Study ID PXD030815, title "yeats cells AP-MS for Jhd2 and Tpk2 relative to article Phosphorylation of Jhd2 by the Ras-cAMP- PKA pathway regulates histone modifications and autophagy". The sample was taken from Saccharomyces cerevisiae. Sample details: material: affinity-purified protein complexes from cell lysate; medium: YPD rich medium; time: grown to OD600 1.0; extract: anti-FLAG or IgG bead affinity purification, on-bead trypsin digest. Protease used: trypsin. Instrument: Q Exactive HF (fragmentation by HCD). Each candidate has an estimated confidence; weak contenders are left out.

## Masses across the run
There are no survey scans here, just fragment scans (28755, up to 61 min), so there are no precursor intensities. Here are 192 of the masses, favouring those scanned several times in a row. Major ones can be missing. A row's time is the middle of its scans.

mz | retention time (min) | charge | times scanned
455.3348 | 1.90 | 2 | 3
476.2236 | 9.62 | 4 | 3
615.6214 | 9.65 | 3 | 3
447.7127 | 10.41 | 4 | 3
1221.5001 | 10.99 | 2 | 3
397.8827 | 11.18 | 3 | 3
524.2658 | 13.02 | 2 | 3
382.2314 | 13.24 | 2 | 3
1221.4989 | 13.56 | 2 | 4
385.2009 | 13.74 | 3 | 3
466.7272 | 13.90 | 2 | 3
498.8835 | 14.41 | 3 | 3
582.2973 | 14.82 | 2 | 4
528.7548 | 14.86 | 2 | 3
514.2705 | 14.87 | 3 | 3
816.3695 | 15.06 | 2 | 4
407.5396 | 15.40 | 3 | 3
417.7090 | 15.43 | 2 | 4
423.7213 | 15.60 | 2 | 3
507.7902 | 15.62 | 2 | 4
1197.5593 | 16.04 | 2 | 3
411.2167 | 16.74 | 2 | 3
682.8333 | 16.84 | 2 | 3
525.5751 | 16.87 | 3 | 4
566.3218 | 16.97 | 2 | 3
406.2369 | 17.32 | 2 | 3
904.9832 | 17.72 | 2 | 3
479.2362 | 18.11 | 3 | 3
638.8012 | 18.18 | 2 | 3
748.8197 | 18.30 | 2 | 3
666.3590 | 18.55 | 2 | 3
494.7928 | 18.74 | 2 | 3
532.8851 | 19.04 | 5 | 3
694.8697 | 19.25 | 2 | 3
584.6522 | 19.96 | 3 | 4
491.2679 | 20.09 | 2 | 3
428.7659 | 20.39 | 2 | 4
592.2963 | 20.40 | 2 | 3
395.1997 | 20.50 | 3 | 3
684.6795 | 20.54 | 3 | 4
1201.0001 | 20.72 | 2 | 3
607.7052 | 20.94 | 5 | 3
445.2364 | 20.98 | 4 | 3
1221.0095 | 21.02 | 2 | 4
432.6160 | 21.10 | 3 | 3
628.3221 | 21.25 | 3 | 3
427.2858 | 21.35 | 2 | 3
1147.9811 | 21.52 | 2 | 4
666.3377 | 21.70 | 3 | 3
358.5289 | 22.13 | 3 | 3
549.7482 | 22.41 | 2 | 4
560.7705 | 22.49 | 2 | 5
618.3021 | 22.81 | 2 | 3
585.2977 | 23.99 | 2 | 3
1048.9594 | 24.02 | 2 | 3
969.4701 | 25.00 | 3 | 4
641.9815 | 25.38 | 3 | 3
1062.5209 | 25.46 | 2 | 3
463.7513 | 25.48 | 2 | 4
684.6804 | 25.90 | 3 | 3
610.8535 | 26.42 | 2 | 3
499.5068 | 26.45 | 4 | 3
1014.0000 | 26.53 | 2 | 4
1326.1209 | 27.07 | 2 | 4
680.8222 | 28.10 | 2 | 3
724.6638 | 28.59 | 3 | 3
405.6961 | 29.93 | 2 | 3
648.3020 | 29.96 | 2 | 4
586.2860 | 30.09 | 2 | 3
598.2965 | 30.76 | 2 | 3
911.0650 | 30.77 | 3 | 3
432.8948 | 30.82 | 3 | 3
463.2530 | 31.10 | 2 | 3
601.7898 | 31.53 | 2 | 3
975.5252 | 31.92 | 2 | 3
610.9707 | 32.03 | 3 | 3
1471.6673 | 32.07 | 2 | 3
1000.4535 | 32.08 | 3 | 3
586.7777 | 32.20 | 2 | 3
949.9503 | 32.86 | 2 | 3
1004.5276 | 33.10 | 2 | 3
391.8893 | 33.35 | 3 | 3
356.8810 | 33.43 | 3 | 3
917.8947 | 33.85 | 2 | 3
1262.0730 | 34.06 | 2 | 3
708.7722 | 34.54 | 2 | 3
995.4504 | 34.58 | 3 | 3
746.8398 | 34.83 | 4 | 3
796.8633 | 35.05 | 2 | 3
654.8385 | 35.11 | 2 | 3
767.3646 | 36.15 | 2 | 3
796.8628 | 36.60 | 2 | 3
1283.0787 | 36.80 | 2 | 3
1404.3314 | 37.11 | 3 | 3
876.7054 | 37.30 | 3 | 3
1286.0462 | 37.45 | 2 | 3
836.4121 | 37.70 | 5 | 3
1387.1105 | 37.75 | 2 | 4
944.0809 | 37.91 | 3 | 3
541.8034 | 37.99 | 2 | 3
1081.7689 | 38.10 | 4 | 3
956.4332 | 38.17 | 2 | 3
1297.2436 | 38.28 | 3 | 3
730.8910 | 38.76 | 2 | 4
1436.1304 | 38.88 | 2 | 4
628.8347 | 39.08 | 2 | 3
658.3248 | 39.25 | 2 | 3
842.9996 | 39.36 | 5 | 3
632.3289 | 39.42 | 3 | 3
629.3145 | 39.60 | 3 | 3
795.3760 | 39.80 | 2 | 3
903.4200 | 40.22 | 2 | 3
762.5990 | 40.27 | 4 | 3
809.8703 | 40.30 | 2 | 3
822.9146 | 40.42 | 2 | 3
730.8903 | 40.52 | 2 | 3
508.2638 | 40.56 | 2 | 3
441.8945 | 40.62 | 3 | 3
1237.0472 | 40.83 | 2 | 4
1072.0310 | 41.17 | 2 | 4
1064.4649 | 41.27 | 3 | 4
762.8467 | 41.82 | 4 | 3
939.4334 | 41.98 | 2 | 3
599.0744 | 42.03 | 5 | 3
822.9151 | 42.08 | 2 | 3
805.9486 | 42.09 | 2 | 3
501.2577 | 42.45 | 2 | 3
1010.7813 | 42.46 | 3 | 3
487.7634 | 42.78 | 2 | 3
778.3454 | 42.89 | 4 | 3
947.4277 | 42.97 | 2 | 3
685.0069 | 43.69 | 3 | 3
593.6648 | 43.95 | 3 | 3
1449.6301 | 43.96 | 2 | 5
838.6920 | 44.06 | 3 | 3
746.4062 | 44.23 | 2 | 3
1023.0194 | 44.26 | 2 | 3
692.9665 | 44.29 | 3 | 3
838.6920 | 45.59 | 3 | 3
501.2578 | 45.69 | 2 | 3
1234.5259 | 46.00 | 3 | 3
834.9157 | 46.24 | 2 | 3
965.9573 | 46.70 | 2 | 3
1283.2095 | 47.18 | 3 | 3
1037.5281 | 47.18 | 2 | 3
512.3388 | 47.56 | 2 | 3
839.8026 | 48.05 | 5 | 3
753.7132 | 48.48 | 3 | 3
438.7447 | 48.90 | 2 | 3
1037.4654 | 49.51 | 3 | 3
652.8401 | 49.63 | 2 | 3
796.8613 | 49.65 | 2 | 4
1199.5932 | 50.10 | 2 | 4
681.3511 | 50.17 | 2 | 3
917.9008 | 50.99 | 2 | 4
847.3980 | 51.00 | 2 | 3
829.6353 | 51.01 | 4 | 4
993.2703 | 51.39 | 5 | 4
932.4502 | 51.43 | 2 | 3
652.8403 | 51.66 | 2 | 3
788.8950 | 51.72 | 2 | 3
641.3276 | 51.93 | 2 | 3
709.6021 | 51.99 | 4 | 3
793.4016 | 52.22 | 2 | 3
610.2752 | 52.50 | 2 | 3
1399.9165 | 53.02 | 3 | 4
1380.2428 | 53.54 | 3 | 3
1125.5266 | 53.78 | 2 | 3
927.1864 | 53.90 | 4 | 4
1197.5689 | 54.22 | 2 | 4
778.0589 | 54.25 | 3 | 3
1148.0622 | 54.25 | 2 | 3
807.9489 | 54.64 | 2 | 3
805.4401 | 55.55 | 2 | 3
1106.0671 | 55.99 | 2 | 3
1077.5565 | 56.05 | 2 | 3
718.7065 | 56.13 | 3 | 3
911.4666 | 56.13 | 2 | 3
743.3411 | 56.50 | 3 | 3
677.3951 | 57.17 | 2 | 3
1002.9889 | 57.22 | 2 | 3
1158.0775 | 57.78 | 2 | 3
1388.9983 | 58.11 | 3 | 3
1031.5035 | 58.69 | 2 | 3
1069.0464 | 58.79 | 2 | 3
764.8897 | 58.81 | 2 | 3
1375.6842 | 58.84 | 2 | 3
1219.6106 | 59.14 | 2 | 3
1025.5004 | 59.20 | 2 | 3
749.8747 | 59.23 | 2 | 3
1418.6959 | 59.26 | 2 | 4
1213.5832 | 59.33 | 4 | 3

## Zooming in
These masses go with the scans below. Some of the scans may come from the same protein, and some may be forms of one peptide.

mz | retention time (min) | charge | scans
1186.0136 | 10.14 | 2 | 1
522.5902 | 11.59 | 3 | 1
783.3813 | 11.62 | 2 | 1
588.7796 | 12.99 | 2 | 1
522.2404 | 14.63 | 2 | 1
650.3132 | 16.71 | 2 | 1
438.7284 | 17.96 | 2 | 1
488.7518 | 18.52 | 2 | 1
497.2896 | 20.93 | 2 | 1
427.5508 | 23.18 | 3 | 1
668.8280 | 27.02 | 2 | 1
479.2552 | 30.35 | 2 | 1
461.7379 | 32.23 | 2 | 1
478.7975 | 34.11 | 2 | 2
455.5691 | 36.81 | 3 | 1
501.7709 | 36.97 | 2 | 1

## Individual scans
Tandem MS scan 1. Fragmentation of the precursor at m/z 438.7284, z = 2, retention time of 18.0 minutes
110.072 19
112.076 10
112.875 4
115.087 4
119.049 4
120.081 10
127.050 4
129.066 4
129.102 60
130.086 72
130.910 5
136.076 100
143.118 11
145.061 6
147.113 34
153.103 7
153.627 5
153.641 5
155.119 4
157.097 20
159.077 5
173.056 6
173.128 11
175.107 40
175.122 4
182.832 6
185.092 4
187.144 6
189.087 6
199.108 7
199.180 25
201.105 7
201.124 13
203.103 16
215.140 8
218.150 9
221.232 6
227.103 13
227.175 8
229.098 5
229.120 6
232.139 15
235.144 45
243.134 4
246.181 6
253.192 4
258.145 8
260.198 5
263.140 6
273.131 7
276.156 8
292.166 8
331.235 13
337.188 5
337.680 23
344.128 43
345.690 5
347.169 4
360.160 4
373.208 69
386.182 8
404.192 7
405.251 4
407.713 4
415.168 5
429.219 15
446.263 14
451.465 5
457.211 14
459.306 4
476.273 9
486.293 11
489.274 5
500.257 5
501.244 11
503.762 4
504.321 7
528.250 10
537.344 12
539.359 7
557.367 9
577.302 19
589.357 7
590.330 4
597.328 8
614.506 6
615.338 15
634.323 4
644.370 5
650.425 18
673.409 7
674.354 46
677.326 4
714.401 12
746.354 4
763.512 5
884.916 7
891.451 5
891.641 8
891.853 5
Assignments:
130.086 → y1-NH3
129.102 → y1-H2O
674.354 → y6
344.128 → internal-PMD
175.107 → a2
147.113 → y1
337.680 → y6++
577.302 → y5
203.103 → b2
457.211 → internal-PMDI
446.263 → y4
331.235 → y3
201.124 → y2-NH3
528.250 → internal-PMDIA
218.150 → y2
360.160 → internal-MDI
185.092 → b2-H2O
Suggested sequence: TTPMDIAK
How sure: 99%
Competing matches: -

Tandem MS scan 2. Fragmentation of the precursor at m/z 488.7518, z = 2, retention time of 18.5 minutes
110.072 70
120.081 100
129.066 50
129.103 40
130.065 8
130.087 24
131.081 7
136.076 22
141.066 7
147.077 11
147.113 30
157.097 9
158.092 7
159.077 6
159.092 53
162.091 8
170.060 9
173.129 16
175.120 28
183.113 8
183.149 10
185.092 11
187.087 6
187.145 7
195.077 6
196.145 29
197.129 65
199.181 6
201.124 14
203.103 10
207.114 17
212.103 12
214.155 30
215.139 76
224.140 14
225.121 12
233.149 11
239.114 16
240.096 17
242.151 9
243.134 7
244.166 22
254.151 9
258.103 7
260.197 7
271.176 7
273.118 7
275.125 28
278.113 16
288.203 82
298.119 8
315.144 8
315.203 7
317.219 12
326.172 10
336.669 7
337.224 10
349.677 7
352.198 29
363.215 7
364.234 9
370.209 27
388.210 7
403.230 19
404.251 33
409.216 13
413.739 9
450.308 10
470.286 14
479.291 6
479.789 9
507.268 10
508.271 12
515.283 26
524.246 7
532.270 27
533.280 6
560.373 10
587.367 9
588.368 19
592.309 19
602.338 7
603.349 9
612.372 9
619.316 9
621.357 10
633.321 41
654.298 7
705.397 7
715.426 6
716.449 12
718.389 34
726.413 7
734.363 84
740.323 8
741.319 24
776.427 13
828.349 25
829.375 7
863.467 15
Assignments:
734.363 → y6
288.203 → y2
215.139 → a2
633.321 → y5
175.120 → y1
532.270 → y4
403.230 → y3
225.121 → b2-H2O
326.172 → b3-H2O
243.134 → b2
158.092 → y1-NH3
271.176 → y2-NH3
Suggested sequence: EITTEDLR
How sure: 99%
Competing matches: -

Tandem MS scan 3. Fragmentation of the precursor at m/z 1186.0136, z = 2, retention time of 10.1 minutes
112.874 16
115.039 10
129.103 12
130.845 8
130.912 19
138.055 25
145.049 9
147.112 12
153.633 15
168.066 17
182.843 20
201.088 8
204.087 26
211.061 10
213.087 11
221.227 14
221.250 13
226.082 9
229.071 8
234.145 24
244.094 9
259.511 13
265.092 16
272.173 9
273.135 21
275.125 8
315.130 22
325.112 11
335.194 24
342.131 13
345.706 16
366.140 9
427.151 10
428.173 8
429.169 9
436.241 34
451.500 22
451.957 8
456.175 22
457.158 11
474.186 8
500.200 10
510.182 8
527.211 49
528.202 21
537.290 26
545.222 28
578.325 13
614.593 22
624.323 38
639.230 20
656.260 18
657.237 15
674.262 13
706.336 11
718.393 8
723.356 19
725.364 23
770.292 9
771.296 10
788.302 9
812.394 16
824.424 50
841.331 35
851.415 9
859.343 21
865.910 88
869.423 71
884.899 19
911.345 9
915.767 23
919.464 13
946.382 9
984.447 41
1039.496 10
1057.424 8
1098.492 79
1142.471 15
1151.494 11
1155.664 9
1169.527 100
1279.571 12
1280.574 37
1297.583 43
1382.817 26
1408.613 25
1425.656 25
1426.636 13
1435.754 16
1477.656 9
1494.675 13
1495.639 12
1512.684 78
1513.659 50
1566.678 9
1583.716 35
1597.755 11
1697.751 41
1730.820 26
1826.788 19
Assignments:
1169.527 → y12
1098.492 → y11
1512.684 → y15
869.423 → y9
527.211 → b5-H2O
1297.583 → y13
984.447 → y10
1697.751 → y17
624.323 → y6
1280.574 → y13-NH3
841.331 → b8-H2O
1583.716 → y16
436.241 → y4
545.222 → b5
537.290 → y5
1408.613 → y14-NH3
1425.656 → y14
234.145 → y2
335.194 → y3
725.364 → y7
315.130 → internal-ENA
456.175 → b4-H2O
859.343 → b8
528.202 → b5-NH3
1826.788 → y18
656.260 → b6-H2O
812.394 → y8
657.237 → b6-NH3
674.262 → b6
342.131 → b3-H2O
1494.675 → y15-H2O
129.103 → y1-H2O
147.112 → y1
1495.639 → y15-NH3
1279.571 → y13-H2O
457.158 → b4-NH3
213.087 → b2-H2O
244.094 → internal-EN
946.382 → b9
851.415 → y9-H2O
770.292 → b7-H2O
1566.678 → y16-NH3
226.082 → internal-EN-H2O
788.302 → b7
1057.424 → b10-NH3
474.186 → b4
201.088 → internal-AE
Suggested sequence: ETENAENASQQANDGSTSTTTSK
How sure: 99%
Competing matches: -

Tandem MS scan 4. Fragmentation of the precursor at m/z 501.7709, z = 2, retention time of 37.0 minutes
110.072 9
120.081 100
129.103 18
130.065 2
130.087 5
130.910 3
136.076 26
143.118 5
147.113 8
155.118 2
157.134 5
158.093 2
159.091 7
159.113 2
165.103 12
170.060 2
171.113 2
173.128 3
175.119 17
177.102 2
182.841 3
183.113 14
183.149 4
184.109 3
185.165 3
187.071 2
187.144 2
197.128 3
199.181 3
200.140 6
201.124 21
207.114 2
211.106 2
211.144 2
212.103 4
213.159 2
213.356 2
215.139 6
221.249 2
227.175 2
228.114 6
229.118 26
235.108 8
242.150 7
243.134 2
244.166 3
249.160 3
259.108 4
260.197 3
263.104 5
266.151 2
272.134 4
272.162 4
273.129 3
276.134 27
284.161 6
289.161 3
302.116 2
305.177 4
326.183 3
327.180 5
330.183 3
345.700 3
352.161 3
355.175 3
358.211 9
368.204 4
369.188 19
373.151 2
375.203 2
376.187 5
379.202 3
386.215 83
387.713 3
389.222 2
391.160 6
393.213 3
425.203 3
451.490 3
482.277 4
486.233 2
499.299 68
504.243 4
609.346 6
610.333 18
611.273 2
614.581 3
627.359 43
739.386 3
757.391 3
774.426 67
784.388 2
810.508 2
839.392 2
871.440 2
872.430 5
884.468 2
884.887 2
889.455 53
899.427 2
Assignments:
120.081 → imm(F)
386.215 → y3
499.299 → y4
774.426 → y6
889.455 → y7
627.359 → y5
276.134 → internal-FQ
229.118 → b2
201.124 → a2
369.188 → y3-NH3
610.333 → y5-NH3
175.119 → y1
235.108 → internal-DF-CO
242.150 → internal-QL
391.160 → internal-DFQ
376.187 → b3
872.430 → y7-NH3
263.104 → internal-DF
212.103 → internal-PN
482.277 → y4-NH3
504.243 → b4
183.149 → internal-LP-CO
272.134 → y2-NH3
368.204 → y3-H2O
289.161 → y2
379.202 → y6-NH3++
757.391 → y6-NH3
184.109 → internal-PN-CO
387.713 → y6++
389.222 → internal-FQL
871.440 → y7-H2O
211.144 → internal-LP
158.093 → y1-NH3
486.233 → b4-H2O
211.106 → b2-H2O
Suggested sequence: LDFQLPNR
How sure: 99%
Competing matches: -

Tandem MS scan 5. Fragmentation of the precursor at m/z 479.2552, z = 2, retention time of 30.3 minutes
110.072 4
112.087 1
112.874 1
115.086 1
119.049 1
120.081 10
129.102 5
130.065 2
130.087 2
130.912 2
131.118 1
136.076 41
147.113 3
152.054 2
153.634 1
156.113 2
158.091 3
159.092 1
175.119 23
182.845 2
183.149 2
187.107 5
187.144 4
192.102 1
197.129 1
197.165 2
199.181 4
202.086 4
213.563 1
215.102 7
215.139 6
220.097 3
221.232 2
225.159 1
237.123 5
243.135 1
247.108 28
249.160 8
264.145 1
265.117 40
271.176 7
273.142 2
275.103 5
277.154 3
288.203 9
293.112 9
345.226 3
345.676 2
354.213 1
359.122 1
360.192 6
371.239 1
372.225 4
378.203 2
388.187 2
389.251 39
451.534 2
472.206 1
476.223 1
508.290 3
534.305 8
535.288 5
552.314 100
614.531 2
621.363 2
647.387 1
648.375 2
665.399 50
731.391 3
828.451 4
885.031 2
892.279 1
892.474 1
Assignments:
552.314 → y4
665.399 → y5
136.076 → imm(Y)
265.117 → a2
389.251 → y3
175.119 → y1
293.112 → b2
288.203 → y2
249.160 → internal-YI-CO
534.305 → y4-H2O
271.176 → y2-NH3
215.139 → internal-TL
535.288 → y4-NH3
275.103 → b2-H2O
372.225 → y3-NH3
187.144 → internal-TL-CO
158.091 → y1-NH3
277.154 → internal-YI
378.203 → a3
388.187 → b3-H2O
648.375 → y5-NH3
112.087 → imm(R-NH3)
371.239 → y3-H2O
197.129 → internal-TL-H2O
647.387 → y5-H2O
Suggested sequence: EYIYTLR
How sure: 99%
Competing matches: -

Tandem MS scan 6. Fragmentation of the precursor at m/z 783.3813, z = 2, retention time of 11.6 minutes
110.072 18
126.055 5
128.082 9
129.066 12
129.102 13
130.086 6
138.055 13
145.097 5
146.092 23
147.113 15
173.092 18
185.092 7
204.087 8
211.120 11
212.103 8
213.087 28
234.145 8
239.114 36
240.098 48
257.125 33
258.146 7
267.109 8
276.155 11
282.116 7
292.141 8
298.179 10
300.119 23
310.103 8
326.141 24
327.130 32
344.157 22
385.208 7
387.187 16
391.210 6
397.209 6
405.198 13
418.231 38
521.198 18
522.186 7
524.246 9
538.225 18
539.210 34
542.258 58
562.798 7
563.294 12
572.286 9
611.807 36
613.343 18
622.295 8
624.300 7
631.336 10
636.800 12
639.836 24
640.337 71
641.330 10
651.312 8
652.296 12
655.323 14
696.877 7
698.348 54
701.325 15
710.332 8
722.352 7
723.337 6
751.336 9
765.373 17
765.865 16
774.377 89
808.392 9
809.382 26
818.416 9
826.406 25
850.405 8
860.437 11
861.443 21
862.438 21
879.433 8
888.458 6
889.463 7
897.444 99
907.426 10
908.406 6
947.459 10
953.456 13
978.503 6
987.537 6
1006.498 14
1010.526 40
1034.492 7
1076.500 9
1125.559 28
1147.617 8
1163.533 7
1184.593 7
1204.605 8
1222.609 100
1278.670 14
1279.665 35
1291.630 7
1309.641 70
Assignments:
1222.609 → y11
897.444 → y8
774.377 → parent-H2O++
1309.641 → y12
542.258 → y4
698.348 → y6
240.098 → b2-NH3
1010.526 → y9
611.807 → y11++
239.114 → b2-H2O
539.210 → b5-NH3
257.125 → b2
327.130 → b3-NH3
1125.559 → y10
213.087 → internal-PD
809.382 → y7-NH3
826.406 → y7
300.119 → internal-SPD
344.157 → b3
110.072 → imm(H)
538.225 → b5-H2O
387.187 → y3-H2O
147.113 → y1
701.325 → b13-H2O++
1006.498 → b10-H2O
655.323 → y12++
405.198 → y3
129.102 → y1-H2O
652.296 → b6-NH3
636.800 → b12-H2O++
276.155 → y2
907.426 → b9-H2O
641.330 → y5
572.286 → b11-H2O++
524.246 → y4-H2O
808.392 → y7-H2O
267.109 → internal-HE
879.433 → y8-H2O
1204.605 → y11-H2O
651.312 → b6-H2O
850.405 → b8-H2O
710.332 → b13++
1291.630 → y12-H2O
258.146 → y2-H2O
624.300 → y5-NH3
185.092 → internal-SP
722.352 → b7-H2O
723.337 → b7-NH3
130.086 → y1-NH3
397.209 → internal-PDIA
908.406 → b9-NH3
Suggested sequence: QQSPDIAQGVHEEK
How sure: 99%
Competing matches: -

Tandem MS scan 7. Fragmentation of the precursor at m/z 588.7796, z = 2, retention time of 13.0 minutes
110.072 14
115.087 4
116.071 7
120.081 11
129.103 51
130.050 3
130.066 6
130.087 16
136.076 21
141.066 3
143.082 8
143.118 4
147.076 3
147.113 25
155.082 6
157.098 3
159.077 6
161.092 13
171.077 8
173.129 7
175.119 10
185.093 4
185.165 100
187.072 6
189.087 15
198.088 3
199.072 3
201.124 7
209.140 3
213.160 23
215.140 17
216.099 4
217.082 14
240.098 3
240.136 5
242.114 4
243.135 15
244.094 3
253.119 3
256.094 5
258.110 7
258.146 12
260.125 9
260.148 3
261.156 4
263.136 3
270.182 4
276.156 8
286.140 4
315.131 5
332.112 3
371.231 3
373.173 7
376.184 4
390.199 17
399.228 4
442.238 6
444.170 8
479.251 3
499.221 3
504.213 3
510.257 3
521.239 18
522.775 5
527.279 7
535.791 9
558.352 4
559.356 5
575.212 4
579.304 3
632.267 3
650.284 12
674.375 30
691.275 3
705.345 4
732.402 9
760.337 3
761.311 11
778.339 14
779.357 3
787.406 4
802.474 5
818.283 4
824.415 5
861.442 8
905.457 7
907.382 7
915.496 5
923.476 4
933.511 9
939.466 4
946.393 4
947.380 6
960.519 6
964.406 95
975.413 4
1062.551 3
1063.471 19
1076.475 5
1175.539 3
Assignments:
185.165 → a2
964.406 → y8
129.103 → y1-H2O
147.113 → y1
213.160 → b2
1063.471 → y9
521.239 → y4
390.199 → y3
130.087 → y1-NH3
778.339 → y6
650.284 → y5
258.146 → y2-H2O
761.311 → y6-NH3
276.156 → y2
444.170 → internal-GEQE
258.110 → internal-EQ
907.382 → y7
527.279 → b5
373.173 → y3-NH3
947.380 → y8-NH3
159.077 → internal-GE-CO
187.072 → internal-GE
315.131 → internal-GEQ
946.393 → y8-H2O
286.140 → internal-VGE
399.228 → b4
216.099 → internal-NE-CO
270.182 → b3
371.231 → a4
632.267 → y5-H2O
240.098 → internal-EQ-H2O
244.094 → internal-NE
157.098 → internal-VG
510.257 → b5-NH3
760.337 → y6-H2O
504.213 → y4-NH3
Suggested sequence: IVGEQEMNEK
How sure: 99%
Competing matches: -

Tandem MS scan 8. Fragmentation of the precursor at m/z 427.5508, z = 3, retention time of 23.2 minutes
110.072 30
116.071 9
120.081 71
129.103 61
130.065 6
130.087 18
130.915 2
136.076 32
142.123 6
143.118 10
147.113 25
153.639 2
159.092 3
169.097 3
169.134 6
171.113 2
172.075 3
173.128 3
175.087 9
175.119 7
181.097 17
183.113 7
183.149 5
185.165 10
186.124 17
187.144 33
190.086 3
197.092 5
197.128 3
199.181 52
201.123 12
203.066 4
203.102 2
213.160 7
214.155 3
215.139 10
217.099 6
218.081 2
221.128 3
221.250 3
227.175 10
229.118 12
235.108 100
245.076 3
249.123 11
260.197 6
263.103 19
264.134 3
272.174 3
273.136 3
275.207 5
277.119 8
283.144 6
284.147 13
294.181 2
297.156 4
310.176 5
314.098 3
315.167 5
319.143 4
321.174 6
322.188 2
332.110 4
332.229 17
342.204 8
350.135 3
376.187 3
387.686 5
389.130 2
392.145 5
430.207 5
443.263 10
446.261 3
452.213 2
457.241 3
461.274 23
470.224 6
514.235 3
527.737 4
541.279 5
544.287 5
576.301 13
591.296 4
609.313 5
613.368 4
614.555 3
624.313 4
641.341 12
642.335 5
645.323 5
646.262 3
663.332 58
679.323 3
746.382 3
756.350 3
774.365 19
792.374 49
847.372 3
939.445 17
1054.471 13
Assignments:
120.081 → imm(F)
129.103 → y1-H2O
663.332 → y6
199.181 → a2
792.374 → y7
147.113 → y1
461.274 → y4
774.365 → y7-H2O
130.087 → y1-NH3
332.229 → y3
939.445 → y8
576.301 → y5
1054.471 → y9
227.175 → b2
443.263 → y4-H2O
342.204 → b3
470.224 → y8++
275.207 → y2
645.323 → y6-H2O
392.145 → internal-DFE
387.686 → y7-H2O++
315.167 → internal-EGK
527.737 → y9++
297.156 → internal-EGK-H2O
332.110 → internal-ESD
314.098 → internal-ESD-H2O
376.187 → internal-LDF
389.130 → internal-SDEG
Suggested sequence: LLDFESDEGKK
How sure: 99%
Competing matches: -

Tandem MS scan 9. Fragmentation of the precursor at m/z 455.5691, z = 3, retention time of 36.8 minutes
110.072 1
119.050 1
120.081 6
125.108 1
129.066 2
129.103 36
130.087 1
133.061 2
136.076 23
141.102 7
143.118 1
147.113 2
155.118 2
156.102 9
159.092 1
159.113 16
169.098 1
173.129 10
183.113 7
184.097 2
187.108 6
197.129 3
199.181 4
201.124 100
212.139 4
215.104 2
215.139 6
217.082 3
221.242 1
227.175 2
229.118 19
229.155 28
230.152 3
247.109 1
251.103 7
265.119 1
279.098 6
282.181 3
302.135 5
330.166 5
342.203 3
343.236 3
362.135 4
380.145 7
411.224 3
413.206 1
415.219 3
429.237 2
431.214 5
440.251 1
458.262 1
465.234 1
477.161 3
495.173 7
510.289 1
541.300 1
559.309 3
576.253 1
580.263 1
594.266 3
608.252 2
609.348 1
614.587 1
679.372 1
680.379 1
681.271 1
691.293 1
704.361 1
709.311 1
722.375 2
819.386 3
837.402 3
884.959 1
Assignments:
129.103 → y1-H2O
199.181 → a2
411.224 → b4-H2O
342.203 → b3
147.113 → y1
429.237 → b4
227.175 → b2
130.087 → y1-NH3
Suggested sequence: IIDSSSDLD(+57.02)KSK
How sure: 10%
Competing matches: IIDSSSD(+57.02)LDKSK (confidence 10%); IIDSSSDLDK(+57.02)SK (confidence 5%); none of these (confidence 75%)

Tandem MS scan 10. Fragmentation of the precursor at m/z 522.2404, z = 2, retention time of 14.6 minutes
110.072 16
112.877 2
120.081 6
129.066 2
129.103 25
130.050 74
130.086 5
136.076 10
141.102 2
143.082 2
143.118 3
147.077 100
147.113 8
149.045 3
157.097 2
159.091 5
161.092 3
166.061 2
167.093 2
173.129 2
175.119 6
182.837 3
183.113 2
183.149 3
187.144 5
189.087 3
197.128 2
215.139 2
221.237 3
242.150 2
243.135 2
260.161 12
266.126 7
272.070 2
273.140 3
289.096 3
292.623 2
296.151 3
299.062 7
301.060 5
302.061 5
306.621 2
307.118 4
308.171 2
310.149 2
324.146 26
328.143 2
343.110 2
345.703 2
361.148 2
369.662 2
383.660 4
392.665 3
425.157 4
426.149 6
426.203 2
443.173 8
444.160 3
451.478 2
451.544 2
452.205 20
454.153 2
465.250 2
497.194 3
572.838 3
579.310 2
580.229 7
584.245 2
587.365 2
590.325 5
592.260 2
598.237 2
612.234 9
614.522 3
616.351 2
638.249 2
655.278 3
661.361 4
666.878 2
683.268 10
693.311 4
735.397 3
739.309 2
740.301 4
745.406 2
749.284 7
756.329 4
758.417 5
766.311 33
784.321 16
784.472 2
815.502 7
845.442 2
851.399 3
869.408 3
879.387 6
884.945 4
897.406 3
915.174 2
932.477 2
Assignments:
147.077 → y1
130.050 → y1-NH3
766.311 → b6-H2O
324.146 → b2
452.205 → b3
784.321 → b6
110.072 → imm(H)
260.161 → y2
683.268 → b5
612.234 → b4
266.126 → internal-HQ
879.387 → b7-H2O
159.091 → imm(W)
187.144 → internal-TI-CO
383.660 → b6-H2O++
756.329 → a6
655.278 → a5
296.151 → a2
897.406 → b7
869.408 → a7
392.665 → b6++
497.194 → internal-HQC(+57.02)A
289.096 → internal-QC(+57.02)
584.245 → a4
243.135 → y2-NH3
215.139 → internal-TI
197.128 → internal-TI-H2O
129.066 → y1-H2O
242.150 → y2-H2O
306.621 → b4++
Suggested sequence: WHQC(+57.02)ATIQ
How sure: 98%
Competing matches: -

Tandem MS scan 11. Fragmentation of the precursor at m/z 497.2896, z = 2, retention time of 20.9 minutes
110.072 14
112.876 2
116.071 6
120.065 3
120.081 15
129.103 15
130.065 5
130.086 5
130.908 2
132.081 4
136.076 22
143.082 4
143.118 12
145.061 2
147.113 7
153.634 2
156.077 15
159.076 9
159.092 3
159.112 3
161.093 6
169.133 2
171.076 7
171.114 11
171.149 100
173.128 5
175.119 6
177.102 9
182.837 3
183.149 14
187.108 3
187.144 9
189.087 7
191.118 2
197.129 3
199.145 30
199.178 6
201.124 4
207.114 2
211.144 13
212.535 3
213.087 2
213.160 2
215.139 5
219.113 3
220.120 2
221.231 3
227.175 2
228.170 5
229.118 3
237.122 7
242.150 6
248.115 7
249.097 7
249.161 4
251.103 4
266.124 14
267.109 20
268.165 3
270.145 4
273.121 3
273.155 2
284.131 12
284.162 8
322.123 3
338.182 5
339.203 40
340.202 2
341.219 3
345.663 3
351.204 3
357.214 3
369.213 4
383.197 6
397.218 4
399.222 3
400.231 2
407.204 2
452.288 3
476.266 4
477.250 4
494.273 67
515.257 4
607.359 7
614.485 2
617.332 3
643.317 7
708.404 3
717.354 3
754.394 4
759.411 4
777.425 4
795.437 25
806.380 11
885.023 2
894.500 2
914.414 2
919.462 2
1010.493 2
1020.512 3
Assignments:
171.149 → a2
494.273 → y4
339.203 → internal-PIQ
199.145 → b2
795.437 → y7
267.109 → y2-NH3
156.077 → y1
183.149 → internal-LP-CO
110.072 → imm(H)
266.124 → y2-H2O
211.144 → internal-LP
187.144 → internal-TL-CO
607.359 → y5
189.087 → internal-ST
171.076 → internal-ST-H2O
161.093 → internal-ST-CO
242.150 → internal-IQ
215.139 → internal-TL
477.250 → y4-NH3
777.425 → y7-H2O
397.218 → y3
369.213 → b4-H2O
708.404 → y6
197.129 → internal-TL-H2O
268.165 → b3-H2O
159.112 → internal-VS-CO
399.222 → internal-STLP
187.108 → internal-VS
452.288 → internal-LPIQ
894.500 → y8
Suggested sequence: VVSTLPIQH
How sure: 99%
Competing matches: -

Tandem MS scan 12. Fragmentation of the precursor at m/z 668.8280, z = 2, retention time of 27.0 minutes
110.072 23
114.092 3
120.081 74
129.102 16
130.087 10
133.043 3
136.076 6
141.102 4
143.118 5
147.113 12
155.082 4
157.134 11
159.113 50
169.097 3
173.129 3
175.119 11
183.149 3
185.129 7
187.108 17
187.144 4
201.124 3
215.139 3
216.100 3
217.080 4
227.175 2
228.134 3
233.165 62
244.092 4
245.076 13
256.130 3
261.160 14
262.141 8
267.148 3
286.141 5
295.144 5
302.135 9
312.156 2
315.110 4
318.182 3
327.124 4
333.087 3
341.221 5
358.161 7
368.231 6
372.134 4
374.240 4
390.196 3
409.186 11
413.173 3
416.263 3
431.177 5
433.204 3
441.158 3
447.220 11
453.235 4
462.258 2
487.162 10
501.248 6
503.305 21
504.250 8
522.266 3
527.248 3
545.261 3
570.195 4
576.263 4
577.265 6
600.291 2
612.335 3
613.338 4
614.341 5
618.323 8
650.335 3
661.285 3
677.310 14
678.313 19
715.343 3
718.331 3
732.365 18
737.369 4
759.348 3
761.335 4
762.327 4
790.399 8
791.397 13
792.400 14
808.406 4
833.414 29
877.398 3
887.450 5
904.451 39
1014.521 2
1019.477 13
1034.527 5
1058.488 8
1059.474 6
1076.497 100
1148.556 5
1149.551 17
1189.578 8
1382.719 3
Assignments:
1076.497 → y10
120.081 → imm(F)
233.165 → a2
904.451 → y8
833.414 → y7
732.365 → y6
261.160 → b2
1019.477 → y9
175.119 → y1
618.323 → y5
504.250 → b5
1058.488 → y10-H2O
1189.578 → y11
1059.474 → y10-NH3
286.141 → internal-LGD
244.092 → internal-GDA
715.343 → y6-NH3
201.124 → internal-SL
173.129 → internal-SL-CO
318.182 → b3
416.263 → y3
216.100 → internal-TN
Suggested sequence: FLGDATNDSLQR
How sure: 99%
Competing matches: -

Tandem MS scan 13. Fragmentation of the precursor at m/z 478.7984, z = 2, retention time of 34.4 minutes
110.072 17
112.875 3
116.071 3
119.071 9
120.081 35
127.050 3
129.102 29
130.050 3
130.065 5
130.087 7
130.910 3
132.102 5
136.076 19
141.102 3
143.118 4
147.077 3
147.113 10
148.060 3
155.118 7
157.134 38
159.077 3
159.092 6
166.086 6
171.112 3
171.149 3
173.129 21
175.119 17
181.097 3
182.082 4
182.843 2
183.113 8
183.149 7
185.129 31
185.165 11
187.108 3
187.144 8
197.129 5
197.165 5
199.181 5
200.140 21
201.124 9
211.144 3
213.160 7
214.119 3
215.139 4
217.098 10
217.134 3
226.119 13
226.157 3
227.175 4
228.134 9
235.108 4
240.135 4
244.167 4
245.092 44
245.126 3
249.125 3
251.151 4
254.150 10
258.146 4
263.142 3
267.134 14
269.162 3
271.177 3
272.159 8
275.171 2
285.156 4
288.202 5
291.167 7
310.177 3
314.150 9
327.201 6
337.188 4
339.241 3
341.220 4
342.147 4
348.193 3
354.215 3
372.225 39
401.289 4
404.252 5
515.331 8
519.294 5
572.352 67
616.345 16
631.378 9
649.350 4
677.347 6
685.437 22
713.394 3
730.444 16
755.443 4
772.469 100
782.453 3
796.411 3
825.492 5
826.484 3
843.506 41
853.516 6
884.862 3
Assignments:
772.469 → y7
572.352 → y5
843.506 → y8
157.134 → a2
185.129 → b2
685.437 → y6
175.119 → y1
254.150 → b3-H2O
515.331 → y4
272.159 → b3
825.492 → y8-H2O
288.202 → y2
285.156 → internal-LGN
240.135 → internal-SLG-H2O
401.289 → y3
244.167 → a3
755.443 → y7-NH3
258.146 → internal-SLG
341.220 → internal-NII
271.177 → y2-NH3
826.484 → y8-NH3
Suggested sequence: LASLGNIIR
How sure: 99%
Competing matches: -

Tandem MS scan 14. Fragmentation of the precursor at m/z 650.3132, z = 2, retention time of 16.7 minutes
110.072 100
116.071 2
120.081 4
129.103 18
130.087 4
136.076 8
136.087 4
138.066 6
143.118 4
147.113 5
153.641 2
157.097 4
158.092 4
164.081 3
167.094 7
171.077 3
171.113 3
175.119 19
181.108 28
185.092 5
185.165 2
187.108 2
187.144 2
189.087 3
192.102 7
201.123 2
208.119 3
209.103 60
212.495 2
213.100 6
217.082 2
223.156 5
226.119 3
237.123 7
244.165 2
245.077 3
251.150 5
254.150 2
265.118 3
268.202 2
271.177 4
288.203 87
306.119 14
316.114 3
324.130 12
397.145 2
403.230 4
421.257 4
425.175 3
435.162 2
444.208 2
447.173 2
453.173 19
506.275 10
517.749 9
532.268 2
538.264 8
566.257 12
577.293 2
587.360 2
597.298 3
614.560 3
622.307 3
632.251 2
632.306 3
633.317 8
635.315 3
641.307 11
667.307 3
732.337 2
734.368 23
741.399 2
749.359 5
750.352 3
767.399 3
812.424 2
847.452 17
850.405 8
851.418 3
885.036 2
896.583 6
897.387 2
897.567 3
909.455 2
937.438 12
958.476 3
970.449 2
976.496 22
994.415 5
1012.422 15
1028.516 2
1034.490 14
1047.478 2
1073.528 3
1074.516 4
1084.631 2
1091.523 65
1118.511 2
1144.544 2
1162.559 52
Against scan 2, the neutral mass is about 323.12 Da heavier. Shared peaks include scan 2's y1, y2, y3, y4, y5 and y6. Shifted by that mass: that scan's b2 to 566.257 (b5 here).
Assignments:
110.072 → imm(H)
288.203 → y2
1091.523 → y9
209.103 → b2
1162.559 → y10
181.108 → a2
734.368 → y6
976.496 → y8
175.119 → y1
453.173 → b4
847.452 → y7
1012.422 → b9
306.119 → b3-H2O
324.130 → b3
566.257 → b5
641.307 → parent-H2O++
633.317 → y5
538.264 → a5
994.415 → b9-H2O
403.230 → y3
271.177 → y2-NH3
158.092 → y1-NH3
316.114 → internal-ADE
667.307 → b6
425.175 → a4
958.476 → y8-H2O
245.077 → internal-DE
217.082 → internal-DE-CO
532.268 → y4
897.387 → b8
447.173 → internal-TTED
1144.544 → y10-H2O
435.162 → b4-H2O
Suggested sequence: HADEITTEDLR
How sure: 99%
Competing matches: -

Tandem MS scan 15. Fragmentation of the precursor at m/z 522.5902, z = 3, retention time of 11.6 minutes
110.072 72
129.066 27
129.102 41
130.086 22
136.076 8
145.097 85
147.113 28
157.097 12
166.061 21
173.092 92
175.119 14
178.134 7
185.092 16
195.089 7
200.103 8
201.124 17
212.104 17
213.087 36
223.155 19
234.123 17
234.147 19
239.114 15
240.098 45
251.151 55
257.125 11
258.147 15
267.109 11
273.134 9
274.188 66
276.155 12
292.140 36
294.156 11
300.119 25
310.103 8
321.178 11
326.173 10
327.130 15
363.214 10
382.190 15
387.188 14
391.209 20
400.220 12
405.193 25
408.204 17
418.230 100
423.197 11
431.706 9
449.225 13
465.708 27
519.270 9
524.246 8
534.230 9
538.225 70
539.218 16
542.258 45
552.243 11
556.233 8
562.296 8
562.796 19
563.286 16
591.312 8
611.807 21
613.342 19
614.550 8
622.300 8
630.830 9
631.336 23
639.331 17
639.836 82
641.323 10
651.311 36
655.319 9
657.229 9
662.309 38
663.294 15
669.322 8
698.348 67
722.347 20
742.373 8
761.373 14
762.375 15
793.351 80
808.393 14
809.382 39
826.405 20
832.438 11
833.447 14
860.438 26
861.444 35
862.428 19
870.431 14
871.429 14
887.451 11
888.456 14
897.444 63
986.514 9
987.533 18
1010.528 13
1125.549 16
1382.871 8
The same neutral mass as scan 6, in a different charge state and at about the same time. Recurring here: scan 6's y5, y6, y7, y8, y9, y10, y11++ and y12++.
Assignments:
110.072 → imm(H)
538.225 → b5-H2O
698.348 → y6
897.444 → y8
542.258 → y4
240.098 → b2-NH3
129.102 → y1-H2O
809.382 → y7-NH3
651.311 → b6-H2O
147.113 → y1
405.193 → y3
300.119 → internal-SPD
130.086 → y1-NH3
611.807 → y11++
826.405 → y7
722.347 → b7-H2O
563.286 → y10++
1125.549 → y10
327.130 → b3-NH3
239.114 → b2-H2O
258.147 → y2-H2O
387.188 → y3-H2O
808.393 → y7-H2O
1010.528 → y9
449.225 → y8++
276.155 → y2
423.197 → b4-H2O
257.125 → b2
294.156 → internal-GVH
641.323 → y5
326.173 → internal-PDI
655.319 → y12++
669.322 → b6
556.233 → b5
524.246 → y4-H2O
Suggested sequence: QQSPDIAQGVHEEK
How sure: 99%
Competing matches: -

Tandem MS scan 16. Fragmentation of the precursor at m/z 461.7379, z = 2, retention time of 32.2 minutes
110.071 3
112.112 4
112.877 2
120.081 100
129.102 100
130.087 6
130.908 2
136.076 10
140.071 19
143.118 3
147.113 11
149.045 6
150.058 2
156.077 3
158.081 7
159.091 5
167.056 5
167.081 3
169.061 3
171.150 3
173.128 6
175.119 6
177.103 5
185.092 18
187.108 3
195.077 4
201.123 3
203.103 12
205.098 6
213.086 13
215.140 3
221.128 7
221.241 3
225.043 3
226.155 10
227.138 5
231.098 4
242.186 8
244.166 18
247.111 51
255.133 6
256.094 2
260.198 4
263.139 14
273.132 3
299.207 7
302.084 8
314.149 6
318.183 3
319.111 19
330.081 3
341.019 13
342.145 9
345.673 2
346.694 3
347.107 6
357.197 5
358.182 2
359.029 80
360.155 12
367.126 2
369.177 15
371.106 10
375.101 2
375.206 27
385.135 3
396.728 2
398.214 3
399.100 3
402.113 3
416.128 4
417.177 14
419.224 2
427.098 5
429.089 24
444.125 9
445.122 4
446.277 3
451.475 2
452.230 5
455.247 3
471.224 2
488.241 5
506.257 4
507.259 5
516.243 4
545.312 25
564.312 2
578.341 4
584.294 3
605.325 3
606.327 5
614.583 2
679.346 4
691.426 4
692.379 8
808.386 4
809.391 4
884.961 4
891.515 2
Assignments:
120.081 → imm(F)
247.111 → y2
375.206 → y3
545.312 → y5
417.177 → b4-H2O
213.086 → b2-H2O
203.103 → a2
360.155 → b3-H2O
692.379 → y6
299.207 → internal-GLK
357.197 → y3-H2O
231.098 → b2
318.183 → internal-FGL
446.277 → internal-FGLK
346.694 → y6++
358.182 → y3-NH3
150.058 → y1
Suggested sequence: ETFGLKPM
How sure: 98%
Competing matches: -

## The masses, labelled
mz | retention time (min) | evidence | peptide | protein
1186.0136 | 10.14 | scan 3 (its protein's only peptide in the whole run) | ETENAENASQQANDGSTSTTTSK | ABP140 (rests on one peptide)
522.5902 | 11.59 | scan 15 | QQSPDIAQGVHEEK | SAM1
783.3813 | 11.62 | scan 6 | QQSPDIAQGVHEEK | SAM1
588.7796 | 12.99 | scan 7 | IVGEQEMNEK | THS1
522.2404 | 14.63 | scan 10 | WHQC(+57.02)ATIQ | THS1
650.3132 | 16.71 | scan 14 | HADEITTEDLR | SAM1
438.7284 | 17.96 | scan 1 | TTPMDIAK | THS1
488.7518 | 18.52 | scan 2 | EITTEDLR | SAM1
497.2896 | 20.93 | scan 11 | VVSTLPIQH | -
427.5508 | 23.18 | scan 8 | LLDFESDEGKK | THS1
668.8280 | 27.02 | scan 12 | FLGDATNDSLQR | THS1
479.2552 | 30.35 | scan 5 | EYIYTLR | SSE1 (or a close relative)
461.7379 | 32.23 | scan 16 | ETFGLKPM | THS1
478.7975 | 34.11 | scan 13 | LASLGNIIR | SSE1 (or a close relative)
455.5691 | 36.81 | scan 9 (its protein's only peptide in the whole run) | IIDSSSDLD(+57.02)KSK (only a guess) | CDC60, if the peptide is right (rests on one peptide)
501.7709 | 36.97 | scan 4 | LDFQLPNR | THS1

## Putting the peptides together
- Scans 1, 4, 7, 8, 10, 12 and 16: 7 peptides of Threonine--tRNA ligase, cytoplasmic (THS1, P04801). These scans cover residues 92-99, 137-147, 292-303, 411-418, 562-577 and 683-692 of its 734 residues.
- Scans 2, 6, 14 and 15: 3 peptides of S-adenosylmethionine synthase 1 (SAM1, P10659). These scans cover residues 99-112 and 196-206 of its 382 residues.
- Scans 5 and 13: 2 peptides of Heat shock protein homolog SSE1 (SSE1, P32589). These scans cover residues 576-582 and 631-639 of its 693 residues. Each could also come from a close relative.